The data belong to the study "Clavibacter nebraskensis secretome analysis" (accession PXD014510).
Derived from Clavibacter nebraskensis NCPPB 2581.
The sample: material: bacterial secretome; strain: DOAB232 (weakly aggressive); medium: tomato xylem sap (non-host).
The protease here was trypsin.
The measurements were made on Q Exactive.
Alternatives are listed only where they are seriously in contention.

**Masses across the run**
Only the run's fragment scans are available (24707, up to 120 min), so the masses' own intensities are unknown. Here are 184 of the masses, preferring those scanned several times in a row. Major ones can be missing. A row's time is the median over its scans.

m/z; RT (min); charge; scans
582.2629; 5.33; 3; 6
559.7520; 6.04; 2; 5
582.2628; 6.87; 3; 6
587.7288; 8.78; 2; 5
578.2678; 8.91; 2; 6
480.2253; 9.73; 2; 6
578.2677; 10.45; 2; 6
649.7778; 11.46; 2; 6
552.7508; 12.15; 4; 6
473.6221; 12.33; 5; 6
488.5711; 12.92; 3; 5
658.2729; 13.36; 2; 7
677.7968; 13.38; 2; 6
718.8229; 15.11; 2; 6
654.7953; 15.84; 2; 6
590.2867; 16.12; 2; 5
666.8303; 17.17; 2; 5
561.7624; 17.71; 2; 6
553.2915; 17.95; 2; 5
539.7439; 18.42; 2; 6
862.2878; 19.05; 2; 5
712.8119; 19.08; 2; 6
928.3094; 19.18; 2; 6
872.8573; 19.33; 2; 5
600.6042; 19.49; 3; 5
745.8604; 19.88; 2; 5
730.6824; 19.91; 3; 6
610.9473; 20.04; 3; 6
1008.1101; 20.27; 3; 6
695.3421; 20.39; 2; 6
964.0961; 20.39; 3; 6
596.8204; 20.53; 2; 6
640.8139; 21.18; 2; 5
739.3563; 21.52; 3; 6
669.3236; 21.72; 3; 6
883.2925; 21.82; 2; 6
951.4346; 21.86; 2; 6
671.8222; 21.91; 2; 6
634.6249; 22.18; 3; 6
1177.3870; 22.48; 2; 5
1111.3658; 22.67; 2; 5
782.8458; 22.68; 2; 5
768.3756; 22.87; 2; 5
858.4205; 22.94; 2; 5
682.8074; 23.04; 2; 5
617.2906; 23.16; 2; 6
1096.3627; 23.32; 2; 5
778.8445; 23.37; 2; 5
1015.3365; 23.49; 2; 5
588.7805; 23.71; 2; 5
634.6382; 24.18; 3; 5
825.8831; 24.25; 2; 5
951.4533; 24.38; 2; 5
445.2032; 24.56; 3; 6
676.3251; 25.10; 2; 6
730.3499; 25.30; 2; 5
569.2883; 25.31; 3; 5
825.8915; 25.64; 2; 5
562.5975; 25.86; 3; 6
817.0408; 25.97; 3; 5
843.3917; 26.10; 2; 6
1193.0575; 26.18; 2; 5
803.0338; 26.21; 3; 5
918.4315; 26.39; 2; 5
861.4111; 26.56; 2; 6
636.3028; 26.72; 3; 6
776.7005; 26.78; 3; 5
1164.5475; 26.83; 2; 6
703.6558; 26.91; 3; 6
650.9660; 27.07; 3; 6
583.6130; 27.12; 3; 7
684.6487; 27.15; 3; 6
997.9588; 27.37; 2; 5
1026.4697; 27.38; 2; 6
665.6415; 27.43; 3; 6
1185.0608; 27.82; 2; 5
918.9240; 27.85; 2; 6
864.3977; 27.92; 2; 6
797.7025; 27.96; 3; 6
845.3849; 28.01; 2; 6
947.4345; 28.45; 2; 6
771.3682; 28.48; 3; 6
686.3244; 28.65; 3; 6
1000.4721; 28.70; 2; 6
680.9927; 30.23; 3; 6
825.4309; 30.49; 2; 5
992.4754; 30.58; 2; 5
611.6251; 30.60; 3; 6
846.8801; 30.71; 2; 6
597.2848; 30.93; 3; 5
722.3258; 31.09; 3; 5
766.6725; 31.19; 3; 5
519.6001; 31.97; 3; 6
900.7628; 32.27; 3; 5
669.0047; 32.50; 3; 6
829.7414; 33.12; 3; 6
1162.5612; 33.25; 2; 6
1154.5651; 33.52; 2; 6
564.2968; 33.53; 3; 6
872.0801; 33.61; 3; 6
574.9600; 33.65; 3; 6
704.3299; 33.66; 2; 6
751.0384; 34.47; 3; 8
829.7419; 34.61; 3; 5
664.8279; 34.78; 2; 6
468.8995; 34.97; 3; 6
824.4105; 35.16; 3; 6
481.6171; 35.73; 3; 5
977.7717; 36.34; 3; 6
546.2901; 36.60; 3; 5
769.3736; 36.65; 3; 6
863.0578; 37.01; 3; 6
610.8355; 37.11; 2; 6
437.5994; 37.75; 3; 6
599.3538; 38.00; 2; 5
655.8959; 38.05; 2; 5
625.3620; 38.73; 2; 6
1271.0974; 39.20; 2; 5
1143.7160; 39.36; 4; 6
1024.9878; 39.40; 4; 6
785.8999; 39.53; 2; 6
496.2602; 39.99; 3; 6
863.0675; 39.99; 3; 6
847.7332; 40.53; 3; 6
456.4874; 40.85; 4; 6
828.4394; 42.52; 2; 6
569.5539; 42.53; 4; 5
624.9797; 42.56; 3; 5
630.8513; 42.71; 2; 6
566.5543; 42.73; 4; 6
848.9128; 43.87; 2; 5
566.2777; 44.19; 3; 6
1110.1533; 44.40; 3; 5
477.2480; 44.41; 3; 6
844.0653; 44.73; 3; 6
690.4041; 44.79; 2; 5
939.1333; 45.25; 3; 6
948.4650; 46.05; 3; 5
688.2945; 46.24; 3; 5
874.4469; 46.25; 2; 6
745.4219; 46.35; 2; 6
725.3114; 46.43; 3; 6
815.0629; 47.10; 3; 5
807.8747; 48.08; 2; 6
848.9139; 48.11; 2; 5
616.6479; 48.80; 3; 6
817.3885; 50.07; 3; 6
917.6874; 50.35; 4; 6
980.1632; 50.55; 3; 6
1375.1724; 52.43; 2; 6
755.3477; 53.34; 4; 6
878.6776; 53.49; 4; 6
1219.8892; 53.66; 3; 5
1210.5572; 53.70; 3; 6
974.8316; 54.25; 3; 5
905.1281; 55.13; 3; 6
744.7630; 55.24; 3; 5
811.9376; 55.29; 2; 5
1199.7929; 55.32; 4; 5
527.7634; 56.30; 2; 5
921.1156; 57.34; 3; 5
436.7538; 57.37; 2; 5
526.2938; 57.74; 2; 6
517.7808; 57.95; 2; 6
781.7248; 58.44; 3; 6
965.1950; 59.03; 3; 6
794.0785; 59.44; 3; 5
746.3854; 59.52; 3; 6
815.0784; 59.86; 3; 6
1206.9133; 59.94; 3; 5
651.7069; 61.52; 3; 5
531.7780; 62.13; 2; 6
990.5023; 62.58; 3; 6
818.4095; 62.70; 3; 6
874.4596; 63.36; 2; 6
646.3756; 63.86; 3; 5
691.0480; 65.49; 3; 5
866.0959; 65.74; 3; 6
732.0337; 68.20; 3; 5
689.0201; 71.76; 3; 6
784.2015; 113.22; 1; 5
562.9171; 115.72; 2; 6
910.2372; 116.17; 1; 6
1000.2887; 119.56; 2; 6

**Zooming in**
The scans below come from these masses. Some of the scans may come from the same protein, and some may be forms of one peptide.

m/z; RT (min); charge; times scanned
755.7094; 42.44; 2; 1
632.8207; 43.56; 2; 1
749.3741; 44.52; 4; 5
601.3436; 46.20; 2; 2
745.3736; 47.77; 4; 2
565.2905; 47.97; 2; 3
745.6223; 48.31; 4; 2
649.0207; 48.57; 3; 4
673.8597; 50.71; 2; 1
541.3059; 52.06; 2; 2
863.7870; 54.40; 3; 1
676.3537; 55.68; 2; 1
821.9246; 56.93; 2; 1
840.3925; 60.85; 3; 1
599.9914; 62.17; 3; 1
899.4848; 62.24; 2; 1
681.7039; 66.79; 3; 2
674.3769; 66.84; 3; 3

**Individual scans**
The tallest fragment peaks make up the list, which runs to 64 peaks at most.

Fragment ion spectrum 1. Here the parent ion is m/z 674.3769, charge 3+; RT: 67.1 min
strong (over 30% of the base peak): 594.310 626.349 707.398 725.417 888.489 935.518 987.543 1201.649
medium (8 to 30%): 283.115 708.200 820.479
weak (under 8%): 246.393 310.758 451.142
Putative peptide: VPAGSTLVYVVDILGTSTTK (probable)
Fragment ions: 594.310 = y(6), 626.349 = b(7), 707.398 = y(7), 725.417 = b(8), 820.479 = y(8), 888.489 = b(9), 935.518 = y(9), 987.543 = b(10), 1201.649 = b(12)

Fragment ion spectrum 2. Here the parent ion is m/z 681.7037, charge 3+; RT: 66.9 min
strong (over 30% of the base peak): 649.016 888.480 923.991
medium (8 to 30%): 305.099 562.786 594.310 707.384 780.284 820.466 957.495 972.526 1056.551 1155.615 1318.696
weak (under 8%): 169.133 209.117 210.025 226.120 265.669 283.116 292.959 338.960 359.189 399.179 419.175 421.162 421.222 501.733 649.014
Putative peptide: VPAGSTLVYVVDILGTSTTK + a sodium ion in place of a proton (+21.982 Da) (site open) (possible)
Fragment ions: 169.133 = a(2), 226.120 = int(PAG), 359.189 = int(GSTL), 594.310 = y(6), 707.384 = y(7), 820.466 = y(8), 888.480 = b(9), 923.991 = y(18)^2, 957.495 = y(9), 972.526 = y(19)^2, 1056.551 = y(10), 1155.615 = y(11), 1318.696 = y(12)

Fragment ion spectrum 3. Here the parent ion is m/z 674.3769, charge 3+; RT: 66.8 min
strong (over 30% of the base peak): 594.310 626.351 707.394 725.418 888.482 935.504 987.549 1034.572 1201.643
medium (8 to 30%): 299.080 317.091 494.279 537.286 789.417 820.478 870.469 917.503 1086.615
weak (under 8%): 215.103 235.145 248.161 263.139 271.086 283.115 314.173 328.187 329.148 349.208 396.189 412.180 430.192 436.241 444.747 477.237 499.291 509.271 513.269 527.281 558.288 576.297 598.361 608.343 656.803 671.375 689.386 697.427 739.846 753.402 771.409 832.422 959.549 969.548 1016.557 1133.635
Same precursor as scan 1 and at about the same time. Shared peaks include scan 1's b(8), b(9), b(10), b(12), y(6), y(7), y(8) and y(9).
Putative peptide: VPAGSTLVYVVDILGTSTTK (confident)
Fragment ions: 215.103 = int(VD), 235.145 = int(VY-CO), 248.161 = y(2), 263.139 = int(VY), 314.173 = int(VVD), 328.187 = int(VDI), 349.208 = y(3), 436.241 = y(4), 477.237 = int(YVVD), 513.269 = b(6), 527.281 = int(PAGSTL), 537.286 = y(5), 576.297 = y(6)-H2O, 594.310 = y(6), 608.343 = b(7)-H2O, 626.351 = b(7), 689.386 = y(7)-H2O, 697.427 = a(8), 707.394 = y(7), 725.418 = b(8), 820.478 = y(8), 870.469 = b(9)-H2O, 888.482 = b(9), 917.503 = y(9)-H2O, 935.504 = y(9), 969.548 = b(10)-H2O, 987.549 = b(10), 1016.557 = y(10)-H2O, 1034.572 = y(10), 1086.615 = b(11), 1133.635 = y(11), 1201.643 = b(12)

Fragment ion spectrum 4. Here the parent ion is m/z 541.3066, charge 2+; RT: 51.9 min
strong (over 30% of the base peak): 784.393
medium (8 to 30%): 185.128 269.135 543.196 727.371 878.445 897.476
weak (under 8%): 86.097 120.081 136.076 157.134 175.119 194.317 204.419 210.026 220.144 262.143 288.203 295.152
Putative peptide: LAIGFYELR (confident)
Fragment ions: 86.097 = imm L/I, 120.081 = imm F, 136.076 = imm Y, 157.134 = a(2), 175.119 = y(1), 185.128 = b(2), 288.203 = y(2), 727.371 = y(5), 784.393 = y(6), 897.476 = y(7)

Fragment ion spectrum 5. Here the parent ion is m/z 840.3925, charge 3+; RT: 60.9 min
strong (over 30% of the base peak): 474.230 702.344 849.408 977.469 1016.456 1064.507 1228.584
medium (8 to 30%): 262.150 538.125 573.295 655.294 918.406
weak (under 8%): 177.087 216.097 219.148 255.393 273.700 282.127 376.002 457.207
Putative peptide: FVDPVDDEVYLYSQFEVPDSR (probable)
Fragment ions: 216.097 = int(SQ), 219.148 = a(2), 262.150 = y(2), 457.207 = y(4)-NH3, 474.230 = y(4), 573.295 = y(5), 655.294 = int(PVDDEV), 702.344 = y(6), 849.408 = y(7), 977.469 = y(8), 1016.456 = b(9), 1064.507 = y(9)

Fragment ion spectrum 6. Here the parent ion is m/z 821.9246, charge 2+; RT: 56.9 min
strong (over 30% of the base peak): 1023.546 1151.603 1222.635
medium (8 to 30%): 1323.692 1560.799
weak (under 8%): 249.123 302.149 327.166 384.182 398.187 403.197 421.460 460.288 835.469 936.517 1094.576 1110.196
Putative peptide: FTATAGASTFIDAITR (confident)
Fragment ions: 249.123 = b(2), 302.149 = b(3)-H2O, 403.197 = b(4)-H2O, 460.288 = y(4), 835.469 = y(7), 936.517 = y(8), 1023.546 = y(9), 1094.576 = y(10), 1151.603 = y(11), 1222.635 = y(12), 1323.692 = y(13)

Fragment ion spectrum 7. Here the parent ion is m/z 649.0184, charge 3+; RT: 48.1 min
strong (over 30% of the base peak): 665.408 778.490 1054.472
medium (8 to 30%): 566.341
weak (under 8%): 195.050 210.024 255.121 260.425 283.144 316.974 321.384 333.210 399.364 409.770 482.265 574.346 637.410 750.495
Putative peptide: QRPALVLLNDDDLTYAK (probable)
Fragment ions: 333.210 = b(6)^2, 482.265 = y(4), 566.341 = b(5), 665.408 = b(6), 750.495 = a(7), 778.490 = b(7), 1054.472 = y(9)

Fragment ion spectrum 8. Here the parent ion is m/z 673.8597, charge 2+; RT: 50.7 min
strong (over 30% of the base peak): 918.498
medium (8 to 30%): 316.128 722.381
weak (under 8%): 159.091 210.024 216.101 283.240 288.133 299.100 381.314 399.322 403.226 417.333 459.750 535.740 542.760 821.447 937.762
Putative peptide: WEIPVTFAGQAK (probable)
Fragment ions: 159.091 = imm W, 288.133 = a(2), 316.128 = b(2), 403.226 = y(4), 459.750 = y(9)^2, 722.381 = y(7), 821.447 = y(8), 918.498 = y(9)

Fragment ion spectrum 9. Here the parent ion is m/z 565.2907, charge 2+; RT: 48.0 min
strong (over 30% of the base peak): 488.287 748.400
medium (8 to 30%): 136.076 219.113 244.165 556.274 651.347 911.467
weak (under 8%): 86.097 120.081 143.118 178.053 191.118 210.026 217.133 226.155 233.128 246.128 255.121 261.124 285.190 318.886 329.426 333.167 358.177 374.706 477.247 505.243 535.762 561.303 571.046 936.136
Putative peptide: FAYPYPFPK (confident)
Fragment ions: 120.081 = imm F, 136.076 = imm Y, 191.118 = a(2), 219.113 = b(2), 226.155 = y(2)-H2O, 233.128 = int(YP-CO), 244.165 = y(2), 261.124 = int(YP), 358.177 = int(PYP), 374.706 = y(6)^2, 488.287 = y(4), 505.243 = int(PYPF), 556.274 = parent-H2O^2, 651.347 = y(5), 748.400 = y(6), 911.467 = y(7)

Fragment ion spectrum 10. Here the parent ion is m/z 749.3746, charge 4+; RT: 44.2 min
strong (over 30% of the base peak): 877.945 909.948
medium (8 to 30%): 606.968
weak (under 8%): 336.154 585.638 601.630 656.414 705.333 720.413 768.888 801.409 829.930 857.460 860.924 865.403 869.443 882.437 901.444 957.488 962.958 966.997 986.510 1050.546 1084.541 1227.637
Putative peptide: LSNGQEVTAYIPGEGHNLQEHSM(ox)VLVR (possible)
Fragment ions: 336.154 = int(TAY), 606.968 = y(16)^3, 720.413 = y(6), 857.460 = y(7), 877.945 = y(16)-CH4SO^2, 882.437 = b(9)-H2O, 901.444 = y(16)-NH3^2, 909.948 = y(16)^2, 957.488 = y(17)-H2O^2, 986.510 = y(8), 1227.637 = y(10)

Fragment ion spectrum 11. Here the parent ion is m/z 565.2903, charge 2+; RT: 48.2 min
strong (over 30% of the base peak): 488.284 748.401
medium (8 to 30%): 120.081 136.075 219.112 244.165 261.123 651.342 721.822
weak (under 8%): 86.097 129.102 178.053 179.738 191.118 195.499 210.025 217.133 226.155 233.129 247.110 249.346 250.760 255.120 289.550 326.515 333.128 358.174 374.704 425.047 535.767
The same precursor as scan 9 and at about the same time. Shared peaks include scan 9's b(2), y(2), y(4), y(5), y(6) and y(6)^2.
Putative peptide: FAYPYPFPK (confident)
Fragment ions: 120.081 = imm F, 129.102 = y(1)-H2O, 136.075 = imm Y, 191.118 = a(2), 219.112 = b(2), 226.155 = y(2)-H2O, 233.129 = int(YP-CO), 244.165 = y(2), 261.123 = int(YP), 358.174 = int(PYP), 374.704 = y(6)^2, 488.284 = y(4), 651.342 = y(5), 748.401 = y(6)

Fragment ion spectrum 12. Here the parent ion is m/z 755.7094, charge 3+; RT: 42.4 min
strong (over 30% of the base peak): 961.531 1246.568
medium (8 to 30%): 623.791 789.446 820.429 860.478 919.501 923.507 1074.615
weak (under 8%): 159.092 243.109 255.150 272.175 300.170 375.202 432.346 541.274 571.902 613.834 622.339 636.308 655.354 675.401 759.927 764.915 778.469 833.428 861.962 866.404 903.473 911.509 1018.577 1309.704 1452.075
Putative peptide: HVGDQVIAVVPPADGFGDQGSAK via the M+1 peak (probable)
Fragment ions: 375.202 = b(7)^2, 623.791 = y(13)^2, 636.308 = b(6), 820.429 = b(8), 866.404 = y(9), 919.501 = b(9), 1018.577 = b(10), 1246.568 = y(13)

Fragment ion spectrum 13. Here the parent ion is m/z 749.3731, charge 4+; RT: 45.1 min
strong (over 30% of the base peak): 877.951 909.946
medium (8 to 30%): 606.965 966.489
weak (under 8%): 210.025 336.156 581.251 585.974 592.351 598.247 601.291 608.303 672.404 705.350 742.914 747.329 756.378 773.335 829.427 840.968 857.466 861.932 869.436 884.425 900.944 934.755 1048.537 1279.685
Putative peptide: LSNGQEVTAYIPGEGHNLQEHSM(ox)VLVR (possible)
Fragment ions: 336.156 = int(TAY), 606.965 = y(16)^3, 756.378 = y(20)^3, 857.466 = y(7), 877.951 = y(16)-CH4SO^2, 884.425 = b(17)^2, 900.944 = y(16)-H2O^2, 909.946 = y(16)^2, 966.489 = y(17)^2

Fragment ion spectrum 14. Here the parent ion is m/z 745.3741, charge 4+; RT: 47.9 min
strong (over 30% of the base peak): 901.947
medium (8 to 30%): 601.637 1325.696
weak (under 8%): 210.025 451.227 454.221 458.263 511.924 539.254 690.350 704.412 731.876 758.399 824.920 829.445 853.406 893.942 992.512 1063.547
Putative peptide: LSNGQEVTAYIPGEGHNLQEHSMVLVR (possible)
Fragment ions: 601.637 = y(16)^3, 704.412 = y(6), 731.876 = y(12)^2, 824.920 = y(14)^2, 901.947 = y(16)^2, 1325.696 = y(11)

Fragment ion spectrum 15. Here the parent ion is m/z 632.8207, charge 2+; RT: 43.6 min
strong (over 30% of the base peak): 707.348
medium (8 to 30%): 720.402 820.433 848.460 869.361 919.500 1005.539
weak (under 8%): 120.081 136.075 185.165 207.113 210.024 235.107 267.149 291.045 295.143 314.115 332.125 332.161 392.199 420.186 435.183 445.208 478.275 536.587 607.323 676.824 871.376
Putative peptide: EMALLPYAGSGR (possible)
Fragment ions: 136.075 = imm Y, 207.113 = int(YA-CO), 235.107 = int(YA), 314.115 = b(3)-H2O, 332.125 = b(3), 332.161 = int(PYA), 445.208 = b(4), 707.348 = y(7), 820.433 = y(8)

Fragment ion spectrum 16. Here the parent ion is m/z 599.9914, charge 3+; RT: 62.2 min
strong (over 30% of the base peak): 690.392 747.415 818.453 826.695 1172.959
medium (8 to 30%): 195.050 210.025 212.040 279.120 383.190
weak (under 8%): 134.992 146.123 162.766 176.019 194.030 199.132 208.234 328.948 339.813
Putative peptide: MSSYITALIAGPYGVVR (possible)
Fragment ions: 690.392 = y(6), 747.415 = y(7), 818.453 = y(8)

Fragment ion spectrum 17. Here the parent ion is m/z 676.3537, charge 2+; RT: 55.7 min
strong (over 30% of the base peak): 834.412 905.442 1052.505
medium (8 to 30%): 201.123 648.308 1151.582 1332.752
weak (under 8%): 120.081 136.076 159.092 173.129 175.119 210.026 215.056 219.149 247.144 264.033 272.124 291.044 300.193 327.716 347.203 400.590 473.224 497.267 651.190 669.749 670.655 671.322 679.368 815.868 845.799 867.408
Putative peptide: SLVFASVWDATR (confident)
Fragment ions: 120.081 = imm F, 159.092 = imm W, 173.129 = a(2), 175.119 = y(1), 201.123 = b(2), 219.149 = int(VF-CO), 247.144 = int(VF), 300.193 = b(3), 347.203 = y(3), 648.308 = y(5), 834.412 = y(7), 905.442 = y(8), 1052.505 = y(9), 1151.582 = y(10)

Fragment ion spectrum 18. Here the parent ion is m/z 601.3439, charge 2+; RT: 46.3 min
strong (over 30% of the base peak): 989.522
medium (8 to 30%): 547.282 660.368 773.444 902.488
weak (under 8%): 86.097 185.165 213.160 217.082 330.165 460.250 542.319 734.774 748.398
Putative peptide: LVSELLSGVER (confident)
Fragment ions: 86.097 = imm L/I, 185.165 = a(2), 213.160 = b(2), 217.082 = int(SE), 330.165 = int(SEL), 460.250 = y(4), 542.319 = b(5), 547.282 = y(5), 660.368 = y(6), 773.444 = y(7), 902.488 = y(8), 989.522 = y(9)

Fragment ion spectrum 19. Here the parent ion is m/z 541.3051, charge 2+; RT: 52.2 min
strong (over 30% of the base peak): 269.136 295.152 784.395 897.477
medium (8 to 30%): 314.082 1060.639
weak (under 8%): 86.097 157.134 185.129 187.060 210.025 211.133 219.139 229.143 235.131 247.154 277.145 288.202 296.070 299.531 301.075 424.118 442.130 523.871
The same precursor as scan 4 and at about the same time. Shared peaks include scan 4's b(2), y(2), y(6) and y(7).
Putative peptide: LAIGFYELR (probable)
Fragment ions: 86.097 = imm L/I, 157.134 = a(2), 185.129 = b(2), 288.202 = y(2), 784.395 = y(6), 897.477 = y(7)

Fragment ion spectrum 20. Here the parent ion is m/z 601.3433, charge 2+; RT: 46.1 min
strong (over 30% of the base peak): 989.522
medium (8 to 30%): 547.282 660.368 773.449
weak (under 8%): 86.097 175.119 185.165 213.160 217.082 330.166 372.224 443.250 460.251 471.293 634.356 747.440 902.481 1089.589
Same precursor as scan 18 and at about the same time. Shared peaks include scan 18's b(2), y(4), y(5), y(6), y(7) and y(9).
Putative peptide: LVSELLSGVER (confident)
Fragment ions: 86.097 = imm L/I, 175.119 = y(1), 185.165 = a(2), 213.160 = b(2), 217.082 = int(SE), 330.166 = int(SEL), 443.250 = int(SELL), 460.251 = y(4), 547.282 = y(5), 660.368 = y(6), 773.449 = y(7), 989.522 = y(9)

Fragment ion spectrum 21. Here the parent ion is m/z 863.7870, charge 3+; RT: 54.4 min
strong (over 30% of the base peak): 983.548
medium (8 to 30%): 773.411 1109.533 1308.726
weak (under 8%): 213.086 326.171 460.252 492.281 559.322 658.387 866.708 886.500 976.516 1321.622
Putative peptide: TAPPTINLTEQDPDIPLDVVTSPR (probable)
Fragment ions: 213.086 = int(DP), 326.171 = int(PDI), 460.252 = y(4), 492.281 = y(9)^2, 559.322 = y(5), 658.387 = y(6), 773.411 = y(7), 886.500 = y(8), 983.548 = y(9), 1308.726 = y(12)

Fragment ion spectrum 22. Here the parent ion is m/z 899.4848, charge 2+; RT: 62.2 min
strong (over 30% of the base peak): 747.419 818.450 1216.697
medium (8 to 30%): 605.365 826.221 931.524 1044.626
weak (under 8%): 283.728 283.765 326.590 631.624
Putative peptide: MSSYITALIAGPYGVVR (probable)
Fragment ions: 747.419 = y(7), 818.450 = y(8), 931.524 = y(9), 1044.626 = y(10), 1216.697 = y(12)

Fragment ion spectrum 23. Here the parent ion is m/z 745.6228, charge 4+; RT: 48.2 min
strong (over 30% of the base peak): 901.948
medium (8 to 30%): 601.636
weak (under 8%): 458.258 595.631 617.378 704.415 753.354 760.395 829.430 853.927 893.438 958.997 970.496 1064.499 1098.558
Putative peptide: LSN(deam)GQEVTAYIPGEGHNLQEHSMVLVR (probable)
Fragment ions: 601.636 = y(16)^3, 617.378 = y(5), 704.415 = y(6), 760.395 = y(13)^2, 893.438 = y(16)-NH3^2, 901.948 = y(16)^2, 970.496 = y(8), 1064.499 = b(10), 1098.558 = y(9)

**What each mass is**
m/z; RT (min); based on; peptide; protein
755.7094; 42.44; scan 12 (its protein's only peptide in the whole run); HVGDQVIAVVPPADGFGDQGSAK via the M+1 peak; peptidylprolyl isomerase (A0AAI8ZIK4) (rests on one peptide)
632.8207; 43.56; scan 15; EMALLPYAGSGR (uncertain); rpsR, if the peptide is right
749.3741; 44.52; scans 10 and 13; LSNGQEVTAYIPGEGHNLQEHSM(ox)VLVR (uncertain); rpsL, if the peptide is right
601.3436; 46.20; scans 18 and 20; LVSELLSGVER; pepN
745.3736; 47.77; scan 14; LSNGQEVTAYIPGEGHNLQEHSMVLVR (uncertain); rpsL, if the peptide is right
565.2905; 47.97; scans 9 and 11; FAYPYPFPK; pepN
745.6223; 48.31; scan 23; LSN(deam)GQEVTAYIPGEGHNLQEHSMVLVR; rpsL
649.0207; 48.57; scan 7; QRPALVLLNDDDLTYAK; pepN
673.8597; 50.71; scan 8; WEIPVTFAGQAK; fabF
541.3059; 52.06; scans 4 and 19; LAIGFYELR; pepN
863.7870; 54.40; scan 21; TAPPTINLTEQDPDIPLDVVTSPR; fabF
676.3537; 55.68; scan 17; SLVFASVWDATR; pepN
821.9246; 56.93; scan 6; FTATAGASTFIDAITR; pepN
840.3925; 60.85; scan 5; FVDPVDDEVYLYSQFEVPDSR; pepN
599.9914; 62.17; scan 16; MSSYITALIAGPYGVVR (uncertain); pepN, if the peptide is right
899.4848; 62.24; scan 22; MSSYITALIAGPYGVVR; pepN
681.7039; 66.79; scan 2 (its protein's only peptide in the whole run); VPAGSTLVYVVDILGTSTTK, carrying a sodium ion in place of a proton (+21.982 Da) at an undetermined site (only a guess); peptidylprolyl isomerase (A0AAI8ZIK4), if the peptide is right (rests on one peptide)
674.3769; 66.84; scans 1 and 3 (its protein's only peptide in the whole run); VPAGSTLVYVVDILGTSTTK; peptidylprolyl isomerase (A0AAI8ZIK4) (rests on one peptide)

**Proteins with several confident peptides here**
- Scans 1, 3 and 12: 2 peptides of peptidylprolyl isomerase (CMN_01669, A0AAI8ZIK4). These scans cover residues 305-347 of its 347 residues. Scan 2 may belong here too.
- Scans 4, 5, 6, 7, 9, 11, 17, 18, 19, 20 and 22: 8 peptides of Aminopeptidase N (pepN, A0AAI9EKE0). These scans cover residues 44-59, 111-131, 185-201, 246-254, 487-495, 523-539, 564-575 and 827-837 of its 847 residues. Scan 16 may belong here too.
- Scans 8 and 21: 2 peptides of 3-oxoacyl-[acyl-carrier-protein] synthase 2 (fabF, A0AAI8ZIH0). These scans cover residues 47-58 and 362-385 of its 413 residues.